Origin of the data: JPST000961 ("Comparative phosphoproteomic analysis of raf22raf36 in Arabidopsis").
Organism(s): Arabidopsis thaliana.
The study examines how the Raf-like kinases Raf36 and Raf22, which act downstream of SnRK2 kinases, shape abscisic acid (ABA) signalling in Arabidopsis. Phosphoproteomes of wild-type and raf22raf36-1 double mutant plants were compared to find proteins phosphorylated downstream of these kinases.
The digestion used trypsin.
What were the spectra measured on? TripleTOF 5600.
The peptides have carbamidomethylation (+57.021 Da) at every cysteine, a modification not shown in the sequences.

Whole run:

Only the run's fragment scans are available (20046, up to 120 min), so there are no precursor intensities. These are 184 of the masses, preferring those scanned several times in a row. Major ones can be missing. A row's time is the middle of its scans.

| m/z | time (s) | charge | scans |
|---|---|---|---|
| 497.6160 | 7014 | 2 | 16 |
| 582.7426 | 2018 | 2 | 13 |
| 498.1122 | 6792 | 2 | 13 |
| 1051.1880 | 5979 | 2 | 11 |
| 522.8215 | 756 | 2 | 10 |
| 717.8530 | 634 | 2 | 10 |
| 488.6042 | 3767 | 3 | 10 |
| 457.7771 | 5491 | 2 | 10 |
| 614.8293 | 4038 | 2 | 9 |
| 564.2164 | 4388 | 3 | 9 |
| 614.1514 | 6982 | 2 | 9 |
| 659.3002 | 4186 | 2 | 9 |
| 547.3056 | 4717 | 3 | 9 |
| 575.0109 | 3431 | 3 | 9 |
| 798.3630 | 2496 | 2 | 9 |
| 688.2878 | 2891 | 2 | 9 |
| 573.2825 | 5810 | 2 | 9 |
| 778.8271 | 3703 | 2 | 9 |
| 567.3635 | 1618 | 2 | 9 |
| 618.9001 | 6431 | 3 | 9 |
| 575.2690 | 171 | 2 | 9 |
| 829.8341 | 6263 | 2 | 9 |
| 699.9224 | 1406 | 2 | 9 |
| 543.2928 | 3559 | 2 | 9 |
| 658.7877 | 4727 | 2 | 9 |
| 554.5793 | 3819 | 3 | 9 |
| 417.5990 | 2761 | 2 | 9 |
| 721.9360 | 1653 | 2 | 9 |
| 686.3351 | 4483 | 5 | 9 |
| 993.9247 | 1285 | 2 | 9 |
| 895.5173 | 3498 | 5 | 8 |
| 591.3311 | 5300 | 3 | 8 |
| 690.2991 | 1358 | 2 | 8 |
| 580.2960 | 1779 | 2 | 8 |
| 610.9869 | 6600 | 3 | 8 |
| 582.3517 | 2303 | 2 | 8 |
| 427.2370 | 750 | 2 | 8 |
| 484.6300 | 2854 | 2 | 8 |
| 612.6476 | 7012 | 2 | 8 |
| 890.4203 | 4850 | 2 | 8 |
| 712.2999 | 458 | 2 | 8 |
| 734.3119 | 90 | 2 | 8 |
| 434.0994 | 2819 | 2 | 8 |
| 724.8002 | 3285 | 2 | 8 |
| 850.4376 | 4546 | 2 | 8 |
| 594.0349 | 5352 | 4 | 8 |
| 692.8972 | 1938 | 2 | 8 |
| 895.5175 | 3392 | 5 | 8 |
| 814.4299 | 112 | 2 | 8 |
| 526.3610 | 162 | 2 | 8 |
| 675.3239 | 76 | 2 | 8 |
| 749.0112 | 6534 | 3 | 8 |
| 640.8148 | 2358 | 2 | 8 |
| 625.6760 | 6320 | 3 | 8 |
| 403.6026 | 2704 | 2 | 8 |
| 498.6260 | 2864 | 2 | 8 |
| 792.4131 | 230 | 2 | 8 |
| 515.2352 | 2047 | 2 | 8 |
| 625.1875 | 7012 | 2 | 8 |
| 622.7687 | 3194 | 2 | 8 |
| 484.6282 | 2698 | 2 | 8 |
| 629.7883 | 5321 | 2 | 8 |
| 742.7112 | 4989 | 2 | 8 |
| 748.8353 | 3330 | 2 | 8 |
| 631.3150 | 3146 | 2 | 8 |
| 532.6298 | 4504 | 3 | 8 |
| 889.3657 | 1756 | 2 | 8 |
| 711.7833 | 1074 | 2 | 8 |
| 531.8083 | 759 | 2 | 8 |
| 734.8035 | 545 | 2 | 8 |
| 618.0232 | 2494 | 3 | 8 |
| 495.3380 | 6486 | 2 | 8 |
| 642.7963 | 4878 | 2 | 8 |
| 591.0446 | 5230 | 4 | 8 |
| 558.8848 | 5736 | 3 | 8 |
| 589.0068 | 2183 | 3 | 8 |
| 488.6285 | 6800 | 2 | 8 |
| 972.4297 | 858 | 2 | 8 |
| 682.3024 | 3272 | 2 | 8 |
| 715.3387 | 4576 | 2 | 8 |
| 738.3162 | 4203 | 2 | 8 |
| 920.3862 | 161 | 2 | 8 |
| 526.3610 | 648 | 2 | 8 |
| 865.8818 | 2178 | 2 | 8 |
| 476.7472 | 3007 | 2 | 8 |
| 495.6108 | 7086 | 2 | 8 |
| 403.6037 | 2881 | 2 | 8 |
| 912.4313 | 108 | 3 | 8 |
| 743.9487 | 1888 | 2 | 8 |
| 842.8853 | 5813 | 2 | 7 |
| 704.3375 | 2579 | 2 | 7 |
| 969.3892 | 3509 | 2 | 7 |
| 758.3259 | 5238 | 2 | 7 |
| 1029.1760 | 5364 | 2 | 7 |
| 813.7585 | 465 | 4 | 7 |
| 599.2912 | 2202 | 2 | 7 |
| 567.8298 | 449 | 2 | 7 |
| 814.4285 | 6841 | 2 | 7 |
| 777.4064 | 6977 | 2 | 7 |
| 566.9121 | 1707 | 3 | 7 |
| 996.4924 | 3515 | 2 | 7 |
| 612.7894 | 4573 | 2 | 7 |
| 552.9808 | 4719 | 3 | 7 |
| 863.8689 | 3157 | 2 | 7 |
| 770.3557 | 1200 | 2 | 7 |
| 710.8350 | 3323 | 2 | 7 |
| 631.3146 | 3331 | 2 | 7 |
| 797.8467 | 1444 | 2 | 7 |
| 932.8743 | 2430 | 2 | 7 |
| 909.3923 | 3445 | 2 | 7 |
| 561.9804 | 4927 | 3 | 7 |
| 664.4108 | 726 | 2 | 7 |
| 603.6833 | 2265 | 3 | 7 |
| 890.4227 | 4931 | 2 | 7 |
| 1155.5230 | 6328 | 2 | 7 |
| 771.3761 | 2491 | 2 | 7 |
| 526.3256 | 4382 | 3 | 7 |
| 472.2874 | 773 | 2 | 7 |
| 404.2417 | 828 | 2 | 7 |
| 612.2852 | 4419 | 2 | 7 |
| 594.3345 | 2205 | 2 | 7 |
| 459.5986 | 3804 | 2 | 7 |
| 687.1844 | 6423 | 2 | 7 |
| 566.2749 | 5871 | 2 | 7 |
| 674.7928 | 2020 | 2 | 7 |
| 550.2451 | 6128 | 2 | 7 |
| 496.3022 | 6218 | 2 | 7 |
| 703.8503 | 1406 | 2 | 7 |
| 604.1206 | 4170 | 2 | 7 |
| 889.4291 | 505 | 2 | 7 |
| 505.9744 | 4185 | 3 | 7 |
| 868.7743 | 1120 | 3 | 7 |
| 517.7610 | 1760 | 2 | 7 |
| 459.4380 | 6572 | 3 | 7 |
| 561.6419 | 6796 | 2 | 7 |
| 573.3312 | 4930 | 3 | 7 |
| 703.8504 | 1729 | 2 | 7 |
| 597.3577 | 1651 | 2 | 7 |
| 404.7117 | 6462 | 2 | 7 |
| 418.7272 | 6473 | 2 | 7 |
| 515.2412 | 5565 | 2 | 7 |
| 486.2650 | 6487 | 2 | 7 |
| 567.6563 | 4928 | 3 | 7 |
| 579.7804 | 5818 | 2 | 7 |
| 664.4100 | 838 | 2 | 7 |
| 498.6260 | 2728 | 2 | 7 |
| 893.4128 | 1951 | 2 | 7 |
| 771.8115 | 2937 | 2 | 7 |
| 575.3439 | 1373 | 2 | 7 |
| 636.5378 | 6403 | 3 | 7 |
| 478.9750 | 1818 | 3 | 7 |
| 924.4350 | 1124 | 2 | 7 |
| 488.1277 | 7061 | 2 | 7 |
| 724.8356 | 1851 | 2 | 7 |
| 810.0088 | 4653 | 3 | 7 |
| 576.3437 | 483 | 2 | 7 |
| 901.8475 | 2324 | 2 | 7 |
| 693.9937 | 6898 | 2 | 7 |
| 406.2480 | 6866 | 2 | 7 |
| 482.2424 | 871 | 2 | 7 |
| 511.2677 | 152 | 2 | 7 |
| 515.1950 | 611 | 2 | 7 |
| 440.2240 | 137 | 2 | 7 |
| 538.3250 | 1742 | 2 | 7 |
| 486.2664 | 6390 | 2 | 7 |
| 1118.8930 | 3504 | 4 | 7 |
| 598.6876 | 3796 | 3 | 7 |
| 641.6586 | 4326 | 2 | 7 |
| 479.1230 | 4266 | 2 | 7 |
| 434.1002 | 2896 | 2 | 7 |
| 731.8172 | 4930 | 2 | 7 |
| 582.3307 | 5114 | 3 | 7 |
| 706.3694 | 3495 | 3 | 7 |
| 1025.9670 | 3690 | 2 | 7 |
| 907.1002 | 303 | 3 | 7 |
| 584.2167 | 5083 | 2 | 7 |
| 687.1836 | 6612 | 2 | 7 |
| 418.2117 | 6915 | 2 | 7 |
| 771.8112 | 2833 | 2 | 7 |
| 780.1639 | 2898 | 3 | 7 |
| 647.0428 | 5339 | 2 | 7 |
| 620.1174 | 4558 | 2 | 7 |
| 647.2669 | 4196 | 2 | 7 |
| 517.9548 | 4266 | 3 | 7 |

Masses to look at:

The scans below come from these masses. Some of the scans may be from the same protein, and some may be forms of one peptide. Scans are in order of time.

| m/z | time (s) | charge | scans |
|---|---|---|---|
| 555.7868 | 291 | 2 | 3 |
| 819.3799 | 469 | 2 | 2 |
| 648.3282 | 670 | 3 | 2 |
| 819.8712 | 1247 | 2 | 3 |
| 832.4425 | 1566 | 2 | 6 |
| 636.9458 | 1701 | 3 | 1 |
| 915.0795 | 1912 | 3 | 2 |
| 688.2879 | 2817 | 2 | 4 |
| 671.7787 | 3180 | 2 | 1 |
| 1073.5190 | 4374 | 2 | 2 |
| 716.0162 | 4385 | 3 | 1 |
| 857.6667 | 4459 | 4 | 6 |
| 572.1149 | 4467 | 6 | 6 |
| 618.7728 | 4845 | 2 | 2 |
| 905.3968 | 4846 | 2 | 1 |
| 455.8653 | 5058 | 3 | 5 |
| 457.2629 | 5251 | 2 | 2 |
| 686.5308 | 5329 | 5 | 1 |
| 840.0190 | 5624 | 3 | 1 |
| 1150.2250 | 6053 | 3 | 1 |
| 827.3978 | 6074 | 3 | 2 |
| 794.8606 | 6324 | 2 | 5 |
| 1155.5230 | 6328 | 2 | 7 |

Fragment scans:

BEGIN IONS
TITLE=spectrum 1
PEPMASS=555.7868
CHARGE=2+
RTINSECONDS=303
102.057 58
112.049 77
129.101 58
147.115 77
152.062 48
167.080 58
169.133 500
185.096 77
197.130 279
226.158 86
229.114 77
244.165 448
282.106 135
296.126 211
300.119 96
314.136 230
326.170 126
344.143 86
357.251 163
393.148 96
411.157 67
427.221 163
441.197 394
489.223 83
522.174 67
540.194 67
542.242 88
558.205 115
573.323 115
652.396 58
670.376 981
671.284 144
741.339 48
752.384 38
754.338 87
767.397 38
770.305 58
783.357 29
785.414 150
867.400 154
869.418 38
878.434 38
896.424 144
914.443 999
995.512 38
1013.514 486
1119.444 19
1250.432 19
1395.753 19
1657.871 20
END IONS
Peak labels: 914.443 -> y8; 670.376 -> y6; 169.133 -> a2; 1013.514 -> y9; 244.165 -> y2; 441.197 -> b4; 197.130 -> b2; 314.136 -> int PSE; 296.126 -> int PSE-H2O; 357.251 -> y3; 427.221 -> int PSEL; 867.400 -> b8; 785.414 -> y7; 896.424 -> y8-H2O; 282.106 -> int DPS-H2O; 326.170 -> b3; 573.323 -> y5; 300.119 -> int DPS; 754.338 -> b7; 344.143 -> int VED; 147.115 -> y1; 129.101 -> y1-H2O; 767.397 -> y7-H2O; 995.512 -> y9-H2O
Top hit: PVEDPSELPK
Chance of being right: 0.90
Other possibilities: none

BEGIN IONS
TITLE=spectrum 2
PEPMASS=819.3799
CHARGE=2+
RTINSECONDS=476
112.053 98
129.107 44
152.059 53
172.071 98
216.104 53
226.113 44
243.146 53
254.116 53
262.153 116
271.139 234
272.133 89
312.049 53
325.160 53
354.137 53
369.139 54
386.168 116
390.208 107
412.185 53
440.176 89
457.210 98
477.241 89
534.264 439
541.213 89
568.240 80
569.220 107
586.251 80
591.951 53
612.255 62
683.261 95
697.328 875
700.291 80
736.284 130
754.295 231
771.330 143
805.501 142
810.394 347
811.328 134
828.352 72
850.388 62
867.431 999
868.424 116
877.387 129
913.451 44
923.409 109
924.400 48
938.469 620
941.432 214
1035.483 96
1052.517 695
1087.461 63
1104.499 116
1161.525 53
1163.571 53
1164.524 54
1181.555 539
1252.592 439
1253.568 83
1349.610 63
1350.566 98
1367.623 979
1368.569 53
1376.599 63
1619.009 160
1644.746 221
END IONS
Peak labels: 867.431 -> y8; 1367.623 -> y13; 697.328 -> y6; 1052.517 -> y10; 938.469 -> y9; 1181.555 -> y11; 534.264 -> y5; 1252.592 -> y12; 271.139 -> b3; 754.295 -> b8-NH3; 941.432 -> b10; 771.330 -> b8; 811.328 -> b9-NH3; 262.153 -> y2; 386.168 -> b4; 1104.499 -> b11; 923.409 -> b10-H2O; 390.208 -> y3; 569.220 -> b6-NH3; 457.210 -> b5; 172.071 -> b2; 1035.483 -> y10-NH3; 683.261 -> b7-NH3; 440.176 -> b5-NH3; 477.241 -> y4; 586.251 -> b6; 568.240 -> b6-H2O; 700.291 -> b7; 828.352 -> b9; 1087.461 -> b11-NH3; 1376.599 -> b14; 1349.610 -> y13-H2O; 1164.524 -> y11-NH3; 369.139 -> b4-NH3; 243.146 -> a3; 254.116 -> b3-NH3; 1161.525 -> b12; 924.400 -> b10-NH3
Top hit: NGVDAENAGIYGSQSR
Chance of being right: 0.99
Other possibilities: none

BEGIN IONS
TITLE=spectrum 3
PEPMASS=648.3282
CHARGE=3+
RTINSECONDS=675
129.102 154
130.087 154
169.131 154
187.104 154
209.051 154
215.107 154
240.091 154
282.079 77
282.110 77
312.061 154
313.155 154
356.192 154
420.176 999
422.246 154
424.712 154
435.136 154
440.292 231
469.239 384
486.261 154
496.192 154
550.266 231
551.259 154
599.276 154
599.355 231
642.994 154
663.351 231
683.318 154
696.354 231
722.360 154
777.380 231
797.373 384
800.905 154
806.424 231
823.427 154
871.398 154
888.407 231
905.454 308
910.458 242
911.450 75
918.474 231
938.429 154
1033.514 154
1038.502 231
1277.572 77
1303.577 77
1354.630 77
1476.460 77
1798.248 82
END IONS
Peak labels: 469.239 -> int KPDQ; 797.373 -> b7; 905.454 -> y7; 910.458 -> b8; 777.380 -> y6; 550.266 -> y4; 599.355 -> y5-CH4SO; 663.351 -> y5; 888.407 -> y7-NH3; 1038.502 -> b9; 129.102 -> y1-H2O; 130.087 -> y1-NH3; 187.104 -> a2; 356.192 -> int QNL; 422.246 -> b4-H2O; 800.905 -> y13^2; 1033.514 -> y8
Top hit: DVKPDQNLQQNLQM(ox)QK
Chance of being right: 0.90
Other possibilities: none

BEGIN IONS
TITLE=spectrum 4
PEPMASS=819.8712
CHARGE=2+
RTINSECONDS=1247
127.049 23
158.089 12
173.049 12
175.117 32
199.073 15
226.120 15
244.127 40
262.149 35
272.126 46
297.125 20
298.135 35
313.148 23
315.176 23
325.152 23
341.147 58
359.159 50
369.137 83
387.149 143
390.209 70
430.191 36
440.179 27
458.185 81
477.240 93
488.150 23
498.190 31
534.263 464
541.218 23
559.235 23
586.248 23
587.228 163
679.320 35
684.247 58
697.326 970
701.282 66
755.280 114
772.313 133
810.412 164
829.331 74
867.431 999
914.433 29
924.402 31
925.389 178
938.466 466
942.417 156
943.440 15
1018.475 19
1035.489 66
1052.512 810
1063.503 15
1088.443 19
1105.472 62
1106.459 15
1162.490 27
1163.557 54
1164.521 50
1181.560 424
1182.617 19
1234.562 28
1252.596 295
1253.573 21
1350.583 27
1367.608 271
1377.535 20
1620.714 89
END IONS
Relative to scan 2, the neutral mass is about 0.98 Da heavier. Shared peaks include that scan's y5, y6, y8, y9, y10, y11, y12 and y13. Shifted by that mass: scan 2's b3 to 272.126, b4 to 387.149, b5 to 458.185, b6 to 587.228, b7 to 701.282.
Peak labels: 867.431 -> y8; 697.326 -> y6; 1052.512 -> y10; 938.466 -> y9; 534.263 -> y5; 1181.560 -> y11; 1252.596 -> y12; 1367.608 -> y13; 925.389 -> b10-NH3; 810.412 -> y7; 587.228 -> b6; 942.417 -> b10; 387.149 -> b4; 772.313 -> b8; 755.280 -> b8-NH3; 477.240 -> y4; 369.137 -> b4-H2O; 458.185 -> b5; 829.331 -> b9; 390.209 -> y3; 701.282 -> b7; 1035.489 -> y10-NH3; 1105.472 -> b11; 684.247 -> b7-NH3; 1163.557 -> y11-H2O; 359.159 -> a4; 1164.521 -> y11-NH3; 272.126 -> b3; 244.127 -> a3; 430.191 -> a5; 262.149 -> y2; 679.320 -> y6-H2O; 175.117 -> y1; 924.402 -> b10-H2O; 1234.562 -> y12-H2O; 440.179 -> b5-H2O; 1162.490 -> b12; 1350.583 -> y13-NH3; 559.235 -> a6; 1088.443 -> b11-NH3
Top hit: N(deam)GVDAENAGIYGSQSR
Chance of being right: 0.99
Other possibilities: none

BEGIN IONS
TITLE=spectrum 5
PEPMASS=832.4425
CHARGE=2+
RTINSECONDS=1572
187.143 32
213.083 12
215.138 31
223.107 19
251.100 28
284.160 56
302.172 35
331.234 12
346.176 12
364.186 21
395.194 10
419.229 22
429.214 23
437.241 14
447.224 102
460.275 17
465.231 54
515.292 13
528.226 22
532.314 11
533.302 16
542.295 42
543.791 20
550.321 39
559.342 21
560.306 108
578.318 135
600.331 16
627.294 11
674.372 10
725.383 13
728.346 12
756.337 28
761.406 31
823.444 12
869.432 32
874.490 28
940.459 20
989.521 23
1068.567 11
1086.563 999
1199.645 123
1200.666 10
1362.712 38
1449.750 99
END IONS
Peak labels: 1086.563 -> y10; 578.318 -> b5; 1199.645 -> y11; 560.306 -> b5-H2O; 447.224 -> b4-H2O; 1449.750 -> y13; 284.160 -> b3-H2O; 465.231 -> b4; 550.321 -> a5; 1362.712 -> y12; 302.172 -> b3; 187.143 -> a2; 215.138 -> b2; 761.406 -> y7; 874.490 -> y8; 989.521 -> y9; 528.226 -> int PDLSD; 364.186 -> int LSY; 559.342 -> y5; 543.791 -> y10^2; 460.275 -> y4; 600.331 -> y11^2; 437.241 -> a4; 725.383 -> y13^2; 823.444 -> p-H2O^2; 346.176 -> int LSY-H2O; 331.234 -> y3; 627.294 -> int PDLSDV; 1068.567 -> y10-H2O; 674.372 -> y6
Top hit: TLSYLPDLSDVELAK
Chance of being right: 0.99
Other possibilities: none

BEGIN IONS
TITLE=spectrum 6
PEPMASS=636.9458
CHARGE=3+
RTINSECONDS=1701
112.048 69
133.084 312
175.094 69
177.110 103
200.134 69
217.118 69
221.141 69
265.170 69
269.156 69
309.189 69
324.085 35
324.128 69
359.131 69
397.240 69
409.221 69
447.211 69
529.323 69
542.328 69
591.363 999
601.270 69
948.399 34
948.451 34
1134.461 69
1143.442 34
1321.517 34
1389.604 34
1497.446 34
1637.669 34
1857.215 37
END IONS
Peak labels: -
Top hit: unassigned

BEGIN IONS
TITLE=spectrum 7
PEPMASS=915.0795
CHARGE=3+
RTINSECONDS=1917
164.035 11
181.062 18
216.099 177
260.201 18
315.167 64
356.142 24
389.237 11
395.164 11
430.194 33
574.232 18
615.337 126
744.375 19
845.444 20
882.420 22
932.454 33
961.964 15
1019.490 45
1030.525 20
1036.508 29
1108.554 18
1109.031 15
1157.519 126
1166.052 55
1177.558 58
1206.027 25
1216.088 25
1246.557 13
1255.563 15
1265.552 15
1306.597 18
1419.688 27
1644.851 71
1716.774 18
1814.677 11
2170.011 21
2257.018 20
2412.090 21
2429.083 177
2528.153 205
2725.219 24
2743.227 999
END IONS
Peak labels: 2743.227 -> p; 2528.153 -> y23; 216.099 -> b2; 2429.083 -> y22; 615.337 -> y5; 1157.519 -> y21^2; 1644.851 -> y15; 315.167 -> b3; 1177.558 -> y11; 1166.052 -> y22-H3PO4^2; 1019.490 -> y9; 430.194 -> b4; 932.454 -> y8; 1036.508 -> y19-H3PO4^2; 1419.688 -> y13; 1206.027 -> y22-H2O^2; 882.420 -> p-H3PO4^3; 2170.011 -> y19; 2257.018 -> y20; 744.375 -> y6; 260.201 -> y2; 1306.597 -> y12; 1255.563 -> y23-H2O^2; 389.237 -> y3
Top hit: SQVDGSTEQS(ph)PKLESASSTEPEELK
Chance of being right: 0.75
Other possibilities: SQVDGST(ph)EQSPKLESASSTEPEELK (0.20)

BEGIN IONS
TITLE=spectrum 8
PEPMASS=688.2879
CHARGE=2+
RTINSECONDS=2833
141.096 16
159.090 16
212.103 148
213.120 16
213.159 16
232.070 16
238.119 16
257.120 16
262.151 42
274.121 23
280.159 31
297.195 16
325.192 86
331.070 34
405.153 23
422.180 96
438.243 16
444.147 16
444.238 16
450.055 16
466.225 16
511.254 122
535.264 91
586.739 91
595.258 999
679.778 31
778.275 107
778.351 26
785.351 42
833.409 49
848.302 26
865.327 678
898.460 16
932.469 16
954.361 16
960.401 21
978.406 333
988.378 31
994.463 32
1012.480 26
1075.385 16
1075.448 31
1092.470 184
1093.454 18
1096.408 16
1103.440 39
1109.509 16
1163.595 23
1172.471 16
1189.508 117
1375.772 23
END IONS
Peak labels: 595.258 -> y9^2; 865.327 -> y6; 978.406 -> y7; 1092.470 -> y8; 212.103 -> int PN; 511.254 -> b5; 1189.508 -> y9; 422.180 -> y3; 535.264 -> y4; 586.739 -> y9-NH3^2; 262.151 -> y2; 331.070 -> int SY(ph); 679.778 -> p-NH3^2; 1075.448 -> y8-NH3; 848.302 -> y6-NH3; 274.121 -> int IC; 405.153 -> y3-NH3; 960.401 -> y7-H2O; 1096.408 -> b9-H2O; 1172.471 -> y9-NH3
Top hit: GEPNISY(ph)ICSR
Chance of being right: 0.99
Other possibilities: none

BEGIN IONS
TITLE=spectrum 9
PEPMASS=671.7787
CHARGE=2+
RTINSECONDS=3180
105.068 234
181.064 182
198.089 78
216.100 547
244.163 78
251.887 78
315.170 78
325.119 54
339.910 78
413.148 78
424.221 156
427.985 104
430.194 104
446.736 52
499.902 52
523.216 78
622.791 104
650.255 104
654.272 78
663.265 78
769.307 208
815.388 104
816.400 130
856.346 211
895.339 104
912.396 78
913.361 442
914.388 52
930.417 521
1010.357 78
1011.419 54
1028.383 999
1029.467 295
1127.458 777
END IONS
Peak labels: 1028.383 -> y9; 1127.458 -> y10; 216.100 -> b2; 930.417 -> y9-H3PO4; 913.361 -> y8; 1029.467 -> y10-H3PO4; 856.346 -> y7; 769.307 -> y6; 430.194 -> b4; 622.791 -> p-H3PO4^2; 650.255 -> y5-H2O; 815.388 -> y8-H3PO4; 895.339 -> y8-H2O; 198.089 -> b2-H2O; 244.163 -> y2; 315.170 -> b3; 663.265 -> p-NH3^2; 914.388 -> b9-H2O
Top hit: SQVDGSTEQS(ph)PK
Chance of being right: 0.95
Other possibilities: none

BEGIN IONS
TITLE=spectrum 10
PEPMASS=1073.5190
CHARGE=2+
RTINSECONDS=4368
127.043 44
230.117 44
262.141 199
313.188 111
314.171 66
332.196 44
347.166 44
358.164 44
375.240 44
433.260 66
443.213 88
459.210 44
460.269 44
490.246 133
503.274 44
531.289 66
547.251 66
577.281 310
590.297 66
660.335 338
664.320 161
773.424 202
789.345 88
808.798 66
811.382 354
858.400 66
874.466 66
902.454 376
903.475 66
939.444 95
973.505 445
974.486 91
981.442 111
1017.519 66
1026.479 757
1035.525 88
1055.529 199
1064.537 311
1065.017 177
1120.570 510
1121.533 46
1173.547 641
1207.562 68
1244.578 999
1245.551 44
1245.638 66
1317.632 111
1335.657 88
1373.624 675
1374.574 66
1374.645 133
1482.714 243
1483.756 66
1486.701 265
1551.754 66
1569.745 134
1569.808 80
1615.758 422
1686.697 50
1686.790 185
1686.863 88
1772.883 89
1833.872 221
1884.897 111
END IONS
Peak labels: 1244.578 -> y11; 1026.479 -> y9; 1373.624 -> y12; 1173.547 -> y10; 1120.570 -> b10; 973.505 -> b9; 1615.758 -> y14; 902.454 -> b8; 811.382 -> y7; 660.335 -> b6; 577.281 -> y5; 1486.701 -> y13; 1482.714 -> b13; 1833.872 -> y16; 773.424 -> b7; 262.141 -> y2; 1686.790 -> y15; 1065.017 -> p-NH3^2; 664.320 -> y6; 1569.745 -> b14; 490.246 -> y4; 313.188 -> b3; 981.442 -> y17^2; 1317.632 -> b12-H2O; 1884.897 -> b17; 939.444 -> y8; 443.213 -> int AELE; 1335.657 -> b12; 314.171 -> int AEL; 531.289 -> b5; 874.466 -> a8; 1551.754 -> b14-H2O
Top hit: LAQFAELEAFSQFSSDLDK
Chance of being right: 0.99
Other possibilities: none

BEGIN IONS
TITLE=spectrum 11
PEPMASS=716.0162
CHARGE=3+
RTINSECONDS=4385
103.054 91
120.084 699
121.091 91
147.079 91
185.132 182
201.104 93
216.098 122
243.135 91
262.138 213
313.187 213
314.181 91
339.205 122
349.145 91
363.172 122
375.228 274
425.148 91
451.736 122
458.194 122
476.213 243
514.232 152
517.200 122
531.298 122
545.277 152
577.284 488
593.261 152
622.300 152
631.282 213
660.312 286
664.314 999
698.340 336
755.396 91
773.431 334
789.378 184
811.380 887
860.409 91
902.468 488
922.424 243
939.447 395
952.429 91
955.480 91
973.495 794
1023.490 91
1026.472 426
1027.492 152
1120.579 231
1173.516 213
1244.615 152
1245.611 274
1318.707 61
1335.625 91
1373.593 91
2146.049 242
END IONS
Same neutral mass as scan 10, at another charge and at about the same time. The peaks in common include that scan's b9, b10, y2, y5, y6, y7, y8 and y9.
Peak labels: 664.314 -> y6; 811.380 -> y7; 973.495 -> b9; 120.084 -> imm. F; 577.284 -> y5; 902.468 -> b8; 1026.472 -> y9; 939.447 -> y8; 773.431 -> b7; 375.228 -> y3; 476.213 -> int QFAE; 922.424 -> y8-NH3; 2146.049 -> p; 1120.579 -> b10; 262.138 -> y2; 313.187 -> b3; 185.132 -> b2; 216.098 -> int SQ; 531.298 -> b5; 243.135 -> int EL; 755.396 -> b7-H2O; 955.480 -> b9-H2O
Top hit: LAQFAELEAFSQFSSDLDK
Chance of being right: 0.99
Other possibilities: none

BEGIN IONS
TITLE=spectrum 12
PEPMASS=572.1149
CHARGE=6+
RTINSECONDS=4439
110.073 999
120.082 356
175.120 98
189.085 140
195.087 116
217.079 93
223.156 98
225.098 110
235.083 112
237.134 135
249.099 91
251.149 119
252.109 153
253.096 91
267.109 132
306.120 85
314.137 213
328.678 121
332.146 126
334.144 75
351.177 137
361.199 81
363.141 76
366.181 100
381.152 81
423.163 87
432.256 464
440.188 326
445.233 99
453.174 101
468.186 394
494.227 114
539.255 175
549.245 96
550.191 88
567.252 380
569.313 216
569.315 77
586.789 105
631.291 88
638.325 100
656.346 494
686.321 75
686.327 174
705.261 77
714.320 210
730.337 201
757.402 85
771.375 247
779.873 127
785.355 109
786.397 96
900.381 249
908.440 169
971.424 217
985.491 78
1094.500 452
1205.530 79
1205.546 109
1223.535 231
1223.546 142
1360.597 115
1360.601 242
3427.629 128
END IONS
Peak labels: 110.073 -> imm. H; 656.346 -> y6; 432.256 -> y4; 1094.500 -> y10; 468.186 -> b4; 567.252 -> b5; 120.082 -> imm. F; 440.188 -> a4; 900.381 -> b8; 771.375 -> y7; 1223.535 -> y11; 971.424 -> b9; 714.320 -> b6; 730.337 -> y13^2; 539.255 -> a5; 686.327 -> p^5; 908.440 -> y8; 252.109 -> int NH; 189.085 -> a2; 351.177 -> int NHV; 237.134 -> int HV; 267.109 -> int HE; 3427.629 -> p; 779.873 -> y14^2; 332.146 -> int GHH; 328.678 -> y6^2; 251.149 -> int HI; 195.087 -> int GH; 1360.597 -> y12; 225.098 -> int SH; 785.355 -> b7; 453.174 -> int HEGE; 445.233 -> int IGHH; 175.120 -> y1; 223.156 -> int HI-CO; 549.245 -> b5-H2O; 217.079 -> b2; 253.096 -> int HD; 249.099 -> int HE-H2O; 631.291 -> b12-NH3^2; 381.152 -> int ENH; 1205.530 -> y11-H2O; 569.315 -> y5; 363.141 -> int ENH-H2O
Top hit: SENHVFADAIGHHIQNVVVHEGEHDSHGSIR
Chance of being right: 0.90
Other possibilities: none

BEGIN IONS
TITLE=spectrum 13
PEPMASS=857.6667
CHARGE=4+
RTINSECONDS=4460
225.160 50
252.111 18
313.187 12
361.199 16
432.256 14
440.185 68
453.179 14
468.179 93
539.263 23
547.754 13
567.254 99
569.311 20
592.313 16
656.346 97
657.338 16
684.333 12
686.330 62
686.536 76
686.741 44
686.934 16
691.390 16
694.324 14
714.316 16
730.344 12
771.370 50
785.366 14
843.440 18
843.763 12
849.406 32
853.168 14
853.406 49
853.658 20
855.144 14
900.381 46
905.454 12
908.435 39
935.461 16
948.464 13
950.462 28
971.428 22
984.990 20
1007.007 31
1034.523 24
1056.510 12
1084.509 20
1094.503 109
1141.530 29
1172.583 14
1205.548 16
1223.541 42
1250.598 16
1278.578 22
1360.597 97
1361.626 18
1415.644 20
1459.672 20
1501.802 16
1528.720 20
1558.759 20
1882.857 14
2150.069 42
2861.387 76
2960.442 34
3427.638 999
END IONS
Same neutral mass as scan 12, in a different charge state and at about the same time. The peaks in common include that scan's y5, y6, y7, y8, y10, y11, y12 and y13^2.
Peak labels: 3427.638 -> p; 1094.503 -> y10; 567.254 -> b5; 656.346 -> y6; 1360.597 -> y12; 468.179 -> b4; 2861.387 -> y26; 686.330 -> a6; 771.370 -> y7; 853.406 -> p-NH3^4; 900.381 -> b8; 2150.069 -> y19; 1223.541 -> y11; 908.435 -> y8; 2960.442 -> y27; 1007.007 -> y18^2; 1141.530 -> b11; 950.462 -> y17^2; 1034.523 -> b19^2; 971.428 -> b9; 1278.578 -> b12; 1084.509 -> b10; 569.311 -> y5; 1558.759 -> y14; 1459.672 -> y13; 853.658 -> p-NH3^4 13C; 984.990 -> b18^2; 1415.644 -> b13; 1528.720 -> b14; 252.111 -> int NH; 714.316 -> b6; 1205.548 -> y11-H2O; 935.461 -> b17^2; 1250.598 -> a12; 1172.583 -> y21^2; 432.256 -> y4; 785.366 -> b7; 1882.857 -> y17-NH3; 853.168 -> p-H2O^4; 547.754 -> y10^2; 1056.510 -> a10; 905.454 -> y25^3; 313.187 -> int NVV; 730.344 -> y13^2
Top hit: SENHVFADAIGHHIQNVVVHEGEHDSHGSIR
Chance of being right: 0.99
Other possibilities: none

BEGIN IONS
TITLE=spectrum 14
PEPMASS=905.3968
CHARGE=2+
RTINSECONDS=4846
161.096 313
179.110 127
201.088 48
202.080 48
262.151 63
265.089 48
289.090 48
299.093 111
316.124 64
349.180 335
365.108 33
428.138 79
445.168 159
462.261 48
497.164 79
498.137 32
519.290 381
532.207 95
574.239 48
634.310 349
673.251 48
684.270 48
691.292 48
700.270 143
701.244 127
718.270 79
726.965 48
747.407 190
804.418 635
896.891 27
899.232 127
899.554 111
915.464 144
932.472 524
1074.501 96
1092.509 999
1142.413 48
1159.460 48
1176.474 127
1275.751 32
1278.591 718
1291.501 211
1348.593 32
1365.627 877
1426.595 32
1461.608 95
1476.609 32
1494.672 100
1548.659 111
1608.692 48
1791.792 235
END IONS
Peak labels: 1092.509 -> y10; 1365.627 -> y12; 1278.591 -> y11; 804.418 -> y8; 932.472 -> y9; 519.290 -> y5; 634.310 -> y6; 349.180 -> y3; 1291.501 -> b11; 747.407 -> y7; 445.168 -> b4; 915.464 -> y9-NH3; 700.270 -> b6-H2O; 701.244 -> b6-NH3; 1176.474 -> b10; 299.093 -> b3-NH3; 1548.659 -> b14; 1494.672 -> y13; 1074.501 -> y10-H2O; 532.207 -> b5; 1461.608 -> b13; 428.138 -> b4-NH3; 718.270 -> b6; 316.124 -> b3; 262.151 -> y2; 202.080 -> b2; 462.261 -> y4; 1159.460 -> b10-NH3; 1608.692 -> y14; 1348.593 -> y12-NH3; 896.891 -> p-NH3^2
Top hit: SNNESWCQGLDGLSSR
Chance of being right: 0.99
Other possibilities: none

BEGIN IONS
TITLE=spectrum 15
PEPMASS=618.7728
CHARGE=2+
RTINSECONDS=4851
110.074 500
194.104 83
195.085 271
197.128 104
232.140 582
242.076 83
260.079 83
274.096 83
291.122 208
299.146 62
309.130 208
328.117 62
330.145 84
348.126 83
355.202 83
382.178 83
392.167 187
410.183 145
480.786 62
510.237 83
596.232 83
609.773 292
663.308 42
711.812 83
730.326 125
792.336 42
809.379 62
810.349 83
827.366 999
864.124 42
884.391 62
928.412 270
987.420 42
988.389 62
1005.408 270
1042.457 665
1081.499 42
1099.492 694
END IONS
Peak labels: 827.366 -> y7; 1099.492 -> y10; 1042.457 -> y9; 232.140 -> y2; 110.074 -> imm. H; 609.773 -> p-H2O^2; 195.085 -> b2; 928.412 -> y8; 1005.408 -> b9; 291.122 -> b3-H2O; 309.130 -> b3; 392.167 -> b4-H2O; 410.183 -> b4; 730.326 -> y6; 330.145 -> y3-NH3; 510.237 -> y4; 596.232 -> int PGYYD; 810.349 -> y7-NH3; 988.389 -> b9-NH3
Top hit: HGNTPGYYDGR
Chance of being right: 0.99
Other possibilities: none

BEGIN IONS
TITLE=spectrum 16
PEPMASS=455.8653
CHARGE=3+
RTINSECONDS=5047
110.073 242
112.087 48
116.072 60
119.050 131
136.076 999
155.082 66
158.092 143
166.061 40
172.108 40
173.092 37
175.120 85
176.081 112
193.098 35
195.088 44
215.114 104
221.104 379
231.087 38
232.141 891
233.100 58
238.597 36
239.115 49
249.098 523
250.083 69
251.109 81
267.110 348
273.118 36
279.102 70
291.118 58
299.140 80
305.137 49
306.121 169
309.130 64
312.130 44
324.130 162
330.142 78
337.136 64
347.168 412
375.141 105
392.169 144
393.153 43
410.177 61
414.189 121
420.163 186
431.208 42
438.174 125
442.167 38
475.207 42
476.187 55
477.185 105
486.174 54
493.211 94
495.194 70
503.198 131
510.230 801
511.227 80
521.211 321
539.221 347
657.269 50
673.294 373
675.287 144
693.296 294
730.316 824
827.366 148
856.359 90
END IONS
Against scan 15, this peptide measures about 129.04 Da heavier. Shared peaks include that scan's y2, y4, y6 and y7. Moved by the same mass: scan 15's b2 to 324.130 (b3 here), b3 to 438.174 (b4 here), b4 to 539.221 (b5 here).
Peak labels: 136.076 -> imm. Y; 232.141 -> y2; 730.316 -> y6; 510.230 -> y4; 249.098 -> b2-H2O; 347.168 -> y3; 673.294 -> y5; 267.110 -> b2; 539.221 -> b5; 521.211 -> b5-H2O; 693.296 -> b7; 110.073 -> imm. H; 420.163 -> b4-H2O; 306.121 -> b3-H2O; 324.130 -> b3; 827.366 -> y7; 675.287 -> b7-H2O; 158.092 -> y1-NH3; 438.174 -> b4; 414.189 -> y7^2; 215.114 -> y2-NH3; 856.359 -> b8; 175.120 -> y1; 511.227 -> a5; 330.142 -> y3-NH3; 155.082 -> int PG; 309.130 -> int HGN; 410.177 -> a4; 239.115 -> a2; 112.087 -> imm. R-NH3; 195.088 -> int HG; 273.118 -> int GNT
Top hit: EHGNTPGYYDGR
Chance of being right: 0.99
Other possibilities: none

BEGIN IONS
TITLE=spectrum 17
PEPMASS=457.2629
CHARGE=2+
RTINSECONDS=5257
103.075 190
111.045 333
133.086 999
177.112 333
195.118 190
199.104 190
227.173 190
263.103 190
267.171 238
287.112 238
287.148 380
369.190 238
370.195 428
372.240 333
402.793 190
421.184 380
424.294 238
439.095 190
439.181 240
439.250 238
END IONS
Peak labels: -
Top hit: unknown

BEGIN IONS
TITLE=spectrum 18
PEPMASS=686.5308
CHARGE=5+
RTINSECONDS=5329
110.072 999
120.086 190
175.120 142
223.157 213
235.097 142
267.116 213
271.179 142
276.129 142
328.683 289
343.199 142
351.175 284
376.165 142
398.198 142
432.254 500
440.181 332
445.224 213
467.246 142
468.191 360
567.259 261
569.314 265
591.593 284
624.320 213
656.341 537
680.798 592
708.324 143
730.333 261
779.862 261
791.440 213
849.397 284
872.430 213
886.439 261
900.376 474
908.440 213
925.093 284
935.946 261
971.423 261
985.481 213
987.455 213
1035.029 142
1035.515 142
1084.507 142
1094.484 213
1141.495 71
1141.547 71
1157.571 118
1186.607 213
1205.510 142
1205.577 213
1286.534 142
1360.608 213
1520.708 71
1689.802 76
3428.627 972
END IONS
Against scan 12, this peptide measures about 0.97 Da heavier. Shared peaks include that scan's y5, y6, y6^2, y8, y10, y12, y13^2 and y14^2.
Peak labels: 110.072 -> imm. H; 3428.627 -> p; 680.798 -> y12^2; 656.341 -> y6; 432.254 -> y4; 900.376 -> b8; 468.191 -> b4; 328.683 -> y6^2; 351.175 -> int NHV; 925.093 -> b25^3; 569.314 -> y5; 567.259 -> b5; 730.333 -> y13^2; 779.862 -> y14^2; 886.439 -> y16^2; 935.946 -> b17^2; 971.423 -> b9; 908.440 -> y8; 985.481 -> b18^2; 1094.484 -> y10; 1360.608 -> y12; 708.324 -> b13^2; 175.120 -> y1; 271.179 -> y2-NH3; 1035.029 -> b19^2; 1084.507 -> b10; 1205.510 -> y11-H2O; 1141.547 -> b11
Top hit: SENHVFADAIGHHIQ(deam)NVVVHEGEHDSHGSIR
Chance of being right: 0.60
Other possibilities: SENHVFADAIGHHIQNVVVHEGEHDSHGSIR with an M+1 precursor (0.20); SENHVFADAIGHHIQN(deam)VVVHEGEHDSHGSIR (0.15)

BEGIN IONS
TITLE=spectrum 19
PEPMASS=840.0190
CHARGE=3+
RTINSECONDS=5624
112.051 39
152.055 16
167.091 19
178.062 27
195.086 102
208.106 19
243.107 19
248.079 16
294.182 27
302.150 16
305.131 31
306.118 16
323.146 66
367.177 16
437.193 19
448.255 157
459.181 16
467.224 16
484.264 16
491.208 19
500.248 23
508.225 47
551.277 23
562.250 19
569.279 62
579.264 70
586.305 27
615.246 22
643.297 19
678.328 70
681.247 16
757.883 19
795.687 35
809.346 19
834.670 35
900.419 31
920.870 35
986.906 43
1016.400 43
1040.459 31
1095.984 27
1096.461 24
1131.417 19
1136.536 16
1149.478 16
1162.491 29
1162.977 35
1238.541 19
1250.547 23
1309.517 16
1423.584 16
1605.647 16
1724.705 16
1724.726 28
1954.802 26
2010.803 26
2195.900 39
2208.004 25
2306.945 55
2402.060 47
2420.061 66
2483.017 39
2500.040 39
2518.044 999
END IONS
Peak labels: 2518.044 -> p; 448.255 -> y4; 195.086 -> b2; 579.264 -> b6; 678.328 -> b7; 323.146 -> b3; 2306.945 -> y22-NH3; 508.225 -> b5; 986.906 -> b20-H3PO4^2; 1016.400 -> y10; 2195.900 -> y21; 920.870 -> y17^2; 305.131 -> b3-H2O; 1162.491 -> y22^2; 294.182 -> y2; 2010.803 -> y19; 1250.547 -> b12; 615.246 -> y5; 167.091 -> a2; 437.193 -> b4; 491.208 -> b5-NH3; 809.346 -> b15^2; 1131.417 -> y11; 302.150 -> int PGF; 306.118 -> b3-NH3; 459.181 -> int SENQ
Top hit: GHQNAAVSENQNHDDGAASS(ph)PGFK
Chance of being right: 0.95
Other possibilities: none

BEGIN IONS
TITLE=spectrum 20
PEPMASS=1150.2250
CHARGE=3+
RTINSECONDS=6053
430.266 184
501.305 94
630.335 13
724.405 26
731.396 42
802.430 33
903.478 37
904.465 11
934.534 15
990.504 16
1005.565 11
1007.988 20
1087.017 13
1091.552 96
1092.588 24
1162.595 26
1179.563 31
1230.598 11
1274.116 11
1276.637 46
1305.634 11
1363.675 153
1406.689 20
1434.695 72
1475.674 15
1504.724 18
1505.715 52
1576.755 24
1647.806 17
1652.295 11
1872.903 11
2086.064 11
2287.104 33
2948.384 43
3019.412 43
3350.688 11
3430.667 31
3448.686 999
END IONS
Peak labels: 3448.686 -> p; 430.266 -> y4; 1363.675 -> y14; 1091.552 -> y11; 501.305 -> y5; 1434.695 -> y15; 1505.715 -> y16; 1276.637 -> y13; 3019.412 -> b32; 2948.384 -> b31; 731.396 -> y7; 903.478 -> y9; 802.430 -> y8; 2287.104 -> b24; 1179.563 -> b25^2; 724.405 -> b7; 1162.595 -> y12; 1092.588 -> b11; 1576.755 -> y17; 1007.988 -> b21^2; 1504.724 -> b15; 1647.806 -> y18; 990.504 -> y10; 934.534 -> b9; 1087.017 -> b23^2; 630.335 -> y6; 1005.565 -> b10; 1305.634 -> y28-H2O^2; 1872.903 -> b19
Top hit: GKPLEQAPLASSSS(ph)APSLAAAASNATSTATEAPSVK
Chance of being right: 0.25
Other possibilities: GKPLEQAPLASS(ph)SSAPSLAAAASNATSTATEAPSVK (0.20); GKPLEQAPLASSS(ph)SAPSLAAAASNATSTATEAPSVK (0.20); GKPLEQAPLASSSSAPS(ph)LAAAASNATSTATEAPSVK (0.15)

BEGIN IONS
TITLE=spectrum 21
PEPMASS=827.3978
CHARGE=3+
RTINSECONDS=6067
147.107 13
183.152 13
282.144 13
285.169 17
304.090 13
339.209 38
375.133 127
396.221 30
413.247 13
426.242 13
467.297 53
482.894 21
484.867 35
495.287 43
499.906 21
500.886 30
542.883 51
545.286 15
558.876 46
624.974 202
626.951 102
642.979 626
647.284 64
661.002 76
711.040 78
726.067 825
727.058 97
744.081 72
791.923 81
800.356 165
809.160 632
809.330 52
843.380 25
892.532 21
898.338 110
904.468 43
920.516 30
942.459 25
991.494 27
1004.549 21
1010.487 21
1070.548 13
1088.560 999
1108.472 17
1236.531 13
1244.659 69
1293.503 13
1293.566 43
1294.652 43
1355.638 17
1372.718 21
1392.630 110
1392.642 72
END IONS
Peak labels: 1088.560 -> y11; 800.356 -> b8-H3PO4; 375.133 -> b4-H3PO4; 898.338 -> b8; 1392.630 -> b13; 791.923 -> y16^2; 1244.659 -> y13; 1293.566 -> b12; 904.468 -> y9; 1294.652 -> b13-H3PO4; 396.221 -> int PLQG; 991.494 -> y10; 1004.549 -> y20^2; 1010.487 -> b10-H3PO4; 1372.718 -> y14; 1108.472 -> b10; 304.090 -> b3-H3PO4; 1070.548 -> y11-H2O; 1236.531 -> b11
Top hit: S(ph)M(ox)SAPSLQPLQGVPSGGLQSSEVK
Chance of being right: 0.65
Other possibilities: SM(ox)S(ph)APSLQPLQGVPSGGLQSSEVK (0.20); SM(ox)SAPS(ph)LQPLQGVPSGGLQSSEVK (0.05)

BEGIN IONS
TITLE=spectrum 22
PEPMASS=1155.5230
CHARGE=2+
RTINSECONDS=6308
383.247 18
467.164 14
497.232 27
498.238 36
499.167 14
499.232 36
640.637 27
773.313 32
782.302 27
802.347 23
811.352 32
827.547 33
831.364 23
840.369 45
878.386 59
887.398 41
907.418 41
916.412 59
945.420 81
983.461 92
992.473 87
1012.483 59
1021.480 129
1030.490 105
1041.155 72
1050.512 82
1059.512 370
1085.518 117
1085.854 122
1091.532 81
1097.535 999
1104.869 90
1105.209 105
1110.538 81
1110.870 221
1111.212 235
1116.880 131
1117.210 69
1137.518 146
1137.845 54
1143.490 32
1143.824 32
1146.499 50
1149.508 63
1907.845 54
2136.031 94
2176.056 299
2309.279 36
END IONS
Peak labels: -
Top hit: unidentified

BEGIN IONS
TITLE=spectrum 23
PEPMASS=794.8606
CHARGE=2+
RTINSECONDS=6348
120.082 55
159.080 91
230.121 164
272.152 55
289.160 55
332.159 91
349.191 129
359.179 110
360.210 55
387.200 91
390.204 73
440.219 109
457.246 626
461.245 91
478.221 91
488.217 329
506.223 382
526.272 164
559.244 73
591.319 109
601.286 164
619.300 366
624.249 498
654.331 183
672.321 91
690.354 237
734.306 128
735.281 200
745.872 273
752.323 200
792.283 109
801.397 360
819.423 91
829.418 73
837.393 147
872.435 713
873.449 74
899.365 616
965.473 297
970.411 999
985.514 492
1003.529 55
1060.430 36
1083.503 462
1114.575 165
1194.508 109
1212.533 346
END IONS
Peak labels: 970.411 -> y8; 872.435 -> y8-H3PO4; 457.246 -> y4; 899.365 -> y7; 624.249 -> y5; 985.514 -> y9-H3PO4; 1083.503 -> y9; 506.223 -> b5; 619.300 -> b6; 801.397 -> y7-H3PO4; 1212.533 -> y10; 488.217 -> b5-H2O; 965.473 -> b9; 745.872 -> p-H3PO4^2; 690.354 -> b7; 735.281 -> y6-NH3; 752.323 -> y6; 654.331 -> y6-H3PO4; 1114.575 -> y10-H3PO4; 526.272 -> y5-H3PO4; 734.306 -> y6-H2O; 440.219 -> y4-NH3; 1194.508 -> y10-H2O; 390.204 -> int FEI; 120.082 -> imm. F; 289.160 -> y2
Top hit: SAAFEIAFQS(ph)PANR
Chance of being right: 0.99
Other possibilities: none

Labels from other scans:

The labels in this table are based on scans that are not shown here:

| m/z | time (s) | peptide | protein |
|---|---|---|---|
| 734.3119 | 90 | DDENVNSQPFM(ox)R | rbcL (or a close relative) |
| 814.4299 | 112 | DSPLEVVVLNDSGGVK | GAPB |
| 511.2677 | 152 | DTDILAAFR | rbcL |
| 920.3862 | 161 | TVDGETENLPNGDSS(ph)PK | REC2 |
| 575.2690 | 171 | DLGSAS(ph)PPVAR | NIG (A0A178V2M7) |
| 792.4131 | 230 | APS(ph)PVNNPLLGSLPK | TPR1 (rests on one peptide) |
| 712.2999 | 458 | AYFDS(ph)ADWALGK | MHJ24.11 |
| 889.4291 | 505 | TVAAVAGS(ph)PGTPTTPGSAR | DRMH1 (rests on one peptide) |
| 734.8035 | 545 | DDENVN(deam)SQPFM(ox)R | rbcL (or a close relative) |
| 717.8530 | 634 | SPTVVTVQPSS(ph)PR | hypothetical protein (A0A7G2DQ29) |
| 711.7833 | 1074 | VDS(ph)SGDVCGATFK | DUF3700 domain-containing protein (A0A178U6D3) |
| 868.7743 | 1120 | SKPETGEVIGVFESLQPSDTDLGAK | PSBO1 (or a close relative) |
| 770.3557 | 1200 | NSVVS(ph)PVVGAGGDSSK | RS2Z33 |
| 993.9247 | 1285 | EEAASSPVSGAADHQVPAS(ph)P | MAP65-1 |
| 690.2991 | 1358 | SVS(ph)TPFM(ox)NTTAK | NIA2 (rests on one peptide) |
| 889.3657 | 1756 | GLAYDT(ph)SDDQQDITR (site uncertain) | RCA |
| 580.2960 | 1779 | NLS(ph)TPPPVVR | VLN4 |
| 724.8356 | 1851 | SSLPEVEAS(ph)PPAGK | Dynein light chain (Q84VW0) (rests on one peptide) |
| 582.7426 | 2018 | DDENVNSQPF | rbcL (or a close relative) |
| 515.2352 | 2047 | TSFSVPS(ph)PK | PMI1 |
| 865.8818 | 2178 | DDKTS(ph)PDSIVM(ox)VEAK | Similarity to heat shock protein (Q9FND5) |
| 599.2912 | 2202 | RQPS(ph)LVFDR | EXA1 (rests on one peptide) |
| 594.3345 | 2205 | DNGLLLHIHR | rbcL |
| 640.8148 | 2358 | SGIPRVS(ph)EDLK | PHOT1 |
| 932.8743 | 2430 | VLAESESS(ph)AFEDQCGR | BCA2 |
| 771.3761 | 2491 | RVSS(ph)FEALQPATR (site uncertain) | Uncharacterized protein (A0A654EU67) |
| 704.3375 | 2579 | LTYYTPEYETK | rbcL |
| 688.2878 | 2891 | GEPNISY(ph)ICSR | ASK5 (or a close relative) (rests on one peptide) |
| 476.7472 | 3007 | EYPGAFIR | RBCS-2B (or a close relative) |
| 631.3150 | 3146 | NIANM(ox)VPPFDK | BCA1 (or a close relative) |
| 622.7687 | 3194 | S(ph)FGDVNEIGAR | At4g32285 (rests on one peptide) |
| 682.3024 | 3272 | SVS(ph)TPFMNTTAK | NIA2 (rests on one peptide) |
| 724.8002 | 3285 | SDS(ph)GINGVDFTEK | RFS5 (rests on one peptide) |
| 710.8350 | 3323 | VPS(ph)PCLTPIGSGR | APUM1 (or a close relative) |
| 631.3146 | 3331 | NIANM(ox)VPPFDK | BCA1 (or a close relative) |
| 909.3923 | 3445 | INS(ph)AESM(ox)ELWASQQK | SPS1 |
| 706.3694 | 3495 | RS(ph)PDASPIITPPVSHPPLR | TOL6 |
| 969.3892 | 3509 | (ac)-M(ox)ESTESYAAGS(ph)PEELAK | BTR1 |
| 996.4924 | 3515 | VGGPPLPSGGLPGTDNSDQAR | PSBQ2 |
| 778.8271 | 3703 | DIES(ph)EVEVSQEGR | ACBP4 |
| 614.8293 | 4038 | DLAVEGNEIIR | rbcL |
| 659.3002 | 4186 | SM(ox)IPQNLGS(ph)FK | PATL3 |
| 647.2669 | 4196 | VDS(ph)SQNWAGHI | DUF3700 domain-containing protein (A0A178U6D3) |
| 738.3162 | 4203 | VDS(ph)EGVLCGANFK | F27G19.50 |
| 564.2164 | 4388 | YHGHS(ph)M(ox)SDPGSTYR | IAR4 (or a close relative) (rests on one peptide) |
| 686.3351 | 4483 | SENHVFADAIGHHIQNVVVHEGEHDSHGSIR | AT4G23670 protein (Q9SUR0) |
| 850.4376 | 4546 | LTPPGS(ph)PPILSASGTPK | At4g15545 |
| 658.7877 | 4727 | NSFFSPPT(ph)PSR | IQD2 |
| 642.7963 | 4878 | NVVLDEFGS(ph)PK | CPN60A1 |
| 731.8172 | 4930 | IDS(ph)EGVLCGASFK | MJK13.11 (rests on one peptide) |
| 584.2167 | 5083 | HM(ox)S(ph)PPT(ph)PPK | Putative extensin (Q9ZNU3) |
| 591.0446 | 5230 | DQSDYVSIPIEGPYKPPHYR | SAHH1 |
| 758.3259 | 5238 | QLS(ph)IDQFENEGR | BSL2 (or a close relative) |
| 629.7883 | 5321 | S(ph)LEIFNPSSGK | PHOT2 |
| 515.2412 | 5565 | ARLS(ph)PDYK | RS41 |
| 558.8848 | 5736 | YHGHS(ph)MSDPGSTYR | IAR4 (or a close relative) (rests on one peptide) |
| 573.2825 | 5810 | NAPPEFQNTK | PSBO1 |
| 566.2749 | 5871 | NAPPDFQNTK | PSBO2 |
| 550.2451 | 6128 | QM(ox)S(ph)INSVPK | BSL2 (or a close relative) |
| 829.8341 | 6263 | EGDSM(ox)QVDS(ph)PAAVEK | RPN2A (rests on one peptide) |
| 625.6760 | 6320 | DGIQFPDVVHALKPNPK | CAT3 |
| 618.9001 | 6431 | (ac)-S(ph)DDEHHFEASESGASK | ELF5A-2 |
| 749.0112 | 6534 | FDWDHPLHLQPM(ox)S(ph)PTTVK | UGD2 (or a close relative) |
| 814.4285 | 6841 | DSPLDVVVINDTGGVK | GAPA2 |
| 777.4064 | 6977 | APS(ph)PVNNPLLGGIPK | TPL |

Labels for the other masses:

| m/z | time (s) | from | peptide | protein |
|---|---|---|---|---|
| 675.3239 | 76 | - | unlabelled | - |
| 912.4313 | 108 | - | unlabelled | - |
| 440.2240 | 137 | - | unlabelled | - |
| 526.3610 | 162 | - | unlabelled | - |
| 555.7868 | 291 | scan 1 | PVEDPSELPK | GLN2 |
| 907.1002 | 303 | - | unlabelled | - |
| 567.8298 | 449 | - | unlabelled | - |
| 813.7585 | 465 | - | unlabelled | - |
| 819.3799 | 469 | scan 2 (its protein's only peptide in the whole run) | NGVDAENAGIYGSQSR | LTD (rests on one peptide) |
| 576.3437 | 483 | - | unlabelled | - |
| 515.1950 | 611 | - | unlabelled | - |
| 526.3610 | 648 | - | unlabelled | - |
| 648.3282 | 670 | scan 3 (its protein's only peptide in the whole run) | DVKPDQNLQQNLQM(ox)QK | Succinate dehydrogenase assembly factor 4, mitochondrial (Q9FJX4) (rests on one peptide) |
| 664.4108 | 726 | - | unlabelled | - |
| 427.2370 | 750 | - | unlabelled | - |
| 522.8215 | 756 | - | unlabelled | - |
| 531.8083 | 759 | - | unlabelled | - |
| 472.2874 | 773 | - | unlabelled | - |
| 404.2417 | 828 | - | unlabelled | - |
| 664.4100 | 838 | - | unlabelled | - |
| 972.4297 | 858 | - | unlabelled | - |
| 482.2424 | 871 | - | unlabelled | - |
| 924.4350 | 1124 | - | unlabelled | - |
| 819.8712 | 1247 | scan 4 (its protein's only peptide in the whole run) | N(deam)GVDAENAGIYGSQSR | LTD (rests on one peptide) |
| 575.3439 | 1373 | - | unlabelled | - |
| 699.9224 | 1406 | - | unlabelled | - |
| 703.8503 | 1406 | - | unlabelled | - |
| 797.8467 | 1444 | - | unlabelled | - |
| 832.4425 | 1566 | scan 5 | TLSYLPDLSDVELAK | RBCS-2B (or a close relative) |
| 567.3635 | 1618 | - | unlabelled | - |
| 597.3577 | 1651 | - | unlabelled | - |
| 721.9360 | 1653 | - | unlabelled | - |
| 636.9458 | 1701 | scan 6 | unlabelled | - |
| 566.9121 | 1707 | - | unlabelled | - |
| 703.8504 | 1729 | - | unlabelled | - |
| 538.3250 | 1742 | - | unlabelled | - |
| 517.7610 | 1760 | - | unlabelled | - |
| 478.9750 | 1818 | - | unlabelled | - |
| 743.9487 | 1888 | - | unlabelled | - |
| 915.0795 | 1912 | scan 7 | SQVDGSTEQS(ph)PKLESASSTEPEELK (site uncertain) | PRP39-1 |
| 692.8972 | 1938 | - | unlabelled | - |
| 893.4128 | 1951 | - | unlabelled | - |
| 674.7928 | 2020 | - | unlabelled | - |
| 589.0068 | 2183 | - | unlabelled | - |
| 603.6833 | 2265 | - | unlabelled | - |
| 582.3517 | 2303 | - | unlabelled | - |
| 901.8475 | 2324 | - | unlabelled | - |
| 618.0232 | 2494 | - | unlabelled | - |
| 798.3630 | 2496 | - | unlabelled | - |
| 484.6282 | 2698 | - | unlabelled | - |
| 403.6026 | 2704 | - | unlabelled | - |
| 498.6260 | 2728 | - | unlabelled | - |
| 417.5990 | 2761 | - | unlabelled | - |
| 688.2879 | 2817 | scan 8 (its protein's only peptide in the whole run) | GEPNISY(ph)ICSR | ASK5 (or a close relative) (rests on one peptide) |
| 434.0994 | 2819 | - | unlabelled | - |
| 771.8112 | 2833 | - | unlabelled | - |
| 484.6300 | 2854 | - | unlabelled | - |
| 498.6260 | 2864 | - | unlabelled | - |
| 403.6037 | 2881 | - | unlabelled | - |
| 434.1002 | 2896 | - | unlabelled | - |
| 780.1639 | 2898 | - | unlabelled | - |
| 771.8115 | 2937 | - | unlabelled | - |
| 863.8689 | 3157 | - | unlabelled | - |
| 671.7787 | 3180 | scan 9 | SQVDGSTEQS(ph)PK | PRP39-1 |
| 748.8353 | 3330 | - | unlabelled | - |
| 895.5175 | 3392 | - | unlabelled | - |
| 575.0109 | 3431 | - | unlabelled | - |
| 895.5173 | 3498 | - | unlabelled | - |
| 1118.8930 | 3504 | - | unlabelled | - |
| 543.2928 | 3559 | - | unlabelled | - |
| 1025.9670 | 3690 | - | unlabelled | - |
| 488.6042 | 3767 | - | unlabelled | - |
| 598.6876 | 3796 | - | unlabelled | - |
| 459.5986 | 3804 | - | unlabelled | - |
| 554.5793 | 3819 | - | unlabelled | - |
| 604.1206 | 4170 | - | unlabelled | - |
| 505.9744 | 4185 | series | likely an ethoxylated polymer, one of a series 44.026 Da apart in neutral mass | - |
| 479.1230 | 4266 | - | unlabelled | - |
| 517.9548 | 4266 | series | likely an ethoxylated polymer, one of a series 44.026 Da apart in neutral mass | - |
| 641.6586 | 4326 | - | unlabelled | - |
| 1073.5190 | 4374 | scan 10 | LAQFAELEAFSQFSSDLDK | atpA |
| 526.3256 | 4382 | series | likely an ethoxylated polymer, one of a series 44.026 Da apart in neutral mass | - |
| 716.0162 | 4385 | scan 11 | LAQFAELEAFSQFSSDLDK | atpA |
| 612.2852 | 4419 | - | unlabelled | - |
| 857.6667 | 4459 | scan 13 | SENHVFADAIGHHIQNVVVHEGEHDSHGSIR | AT4G23670 protein (Q9SUR0) |
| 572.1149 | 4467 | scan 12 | SENHVFADAIGHHIQNVVVHEGEHDSHGSIR | AT4G23670 protein (Q9SUR0) |
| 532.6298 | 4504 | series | likely an ethoxylated polymer, one of a series 44.026 Da apart in neutral mass | - |
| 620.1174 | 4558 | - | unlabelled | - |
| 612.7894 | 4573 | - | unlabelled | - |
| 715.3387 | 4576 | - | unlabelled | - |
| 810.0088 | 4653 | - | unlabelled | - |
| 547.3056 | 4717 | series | likely an ethoxylated polymer, one of a series 44.026 Da apart in neutral mass | - |
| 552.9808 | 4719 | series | likely an ethoxylated polymer, one of a series 44.026 Da apart in neutral mass | - |
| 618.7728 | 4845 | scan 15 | HGNTPGYYDGR | RBCS-2B (or a close relative) |
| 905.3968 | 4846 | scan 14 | SNNESWCQGLDGLSSR | FBA2 |
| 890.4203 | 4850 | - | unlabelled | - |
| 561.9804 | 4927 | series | likely an ethoxylated polymer, one of a series 44.026 Da apart in neutral mass | - |
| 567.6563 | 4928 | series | likely an ethoxylated polymer, one of a series 44.026 Da apart in neutral mass | - |
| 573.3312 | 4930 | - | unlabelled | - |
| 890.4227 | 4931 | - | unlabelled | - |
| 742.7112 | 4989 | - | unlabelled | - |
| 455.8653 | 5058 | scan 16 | EHGNTPGYYDGR | RBCS-2B (or a close relative) |
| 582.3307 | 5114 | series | likely an ethoxylated polymer, one of a series 44.026 Da apart in neutral mass | - |
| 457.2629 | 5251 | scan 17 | unlabelled | - |
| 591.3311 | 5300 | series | likely an ethoxylated polymer, one of a series 44.026 Da apart in neutral mass | - |
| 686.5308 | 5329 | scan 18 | SENHVFADAIGHHIQ(deam)NVVVHEGEHDSHGSIR (modification uncertain) | AT4G23670 protein (Q9SUR0) |
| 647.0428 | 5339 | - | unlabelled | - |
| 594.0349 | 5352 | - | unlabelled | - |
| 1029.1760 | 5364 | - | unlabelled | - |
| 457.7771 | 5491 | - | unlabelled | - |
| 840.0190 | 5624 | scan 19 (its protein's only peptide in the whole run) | GHQNAAVSENQNHDDGAASS(ph)PGFK | HPD (rests on one peptide) |
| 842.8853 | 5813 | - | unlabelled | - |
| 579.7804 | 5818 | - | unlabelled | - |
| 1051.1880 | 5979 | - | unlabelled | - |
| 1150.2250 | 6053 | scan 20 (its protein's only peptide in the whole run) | GKPLEQAPLASSSS(ph)APSLAAAASNATSTATEAPSVK (site uncertain) | CTEXP (rests on one peptide) |
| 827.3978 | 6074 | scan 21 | S(ph)M(ox)SAPSLQPLQGVPSGGLQSSEVK (site uncertain) | NIG (A0A178V2M7) |
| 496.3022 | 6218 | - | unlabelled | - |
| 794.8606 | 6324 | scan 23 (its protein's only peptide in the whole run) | SAAFEIAFQS(ph)PANR | GTL1 (A0A178WCI5) (rests on one peptide) |
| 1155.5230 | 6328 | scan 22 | unlabelled | - |
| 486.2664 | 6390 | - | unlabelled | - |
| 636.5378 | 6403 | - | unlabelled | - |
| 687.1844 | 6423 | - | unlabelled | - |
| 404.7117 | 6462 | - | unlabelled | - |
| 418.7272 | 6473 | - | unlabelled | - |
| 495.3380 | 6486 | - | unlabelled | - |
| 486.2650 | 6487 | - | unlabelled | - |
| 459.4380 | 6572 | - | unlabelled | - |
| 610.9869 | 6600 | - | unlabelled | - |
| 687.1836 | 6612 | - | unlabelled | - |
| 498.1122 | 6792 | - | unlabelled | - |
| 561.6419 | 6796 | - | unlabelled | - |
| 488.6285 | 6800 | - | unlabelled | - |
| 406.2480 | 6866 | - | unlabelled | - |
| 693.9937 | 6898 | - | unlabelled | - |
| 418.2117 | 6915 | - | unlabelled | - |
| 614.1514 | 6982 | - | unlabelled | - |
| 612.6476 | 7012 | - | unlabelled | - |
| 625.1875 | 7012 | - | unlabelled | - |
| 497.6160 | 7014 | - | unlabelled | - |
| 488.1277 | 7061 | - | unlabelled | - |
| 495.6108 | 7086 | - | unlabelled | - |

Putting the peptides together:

- Scans 5, 15 and 16: 3 peptides of Ribulose bisphosphate carboxylase small subunit 2B, chloroplastic (RBCS-2B, P10797). These scans cover residues 69-83 and 109-120 of its 181 residues. Each could also come from a close relative.
- Scans 7 and 9: 2 peptides of Pre-mRNA-processing factor 39-1 (PRP39-1, Q93ZR3). These scans cover residues 295-319 of its 768 residues.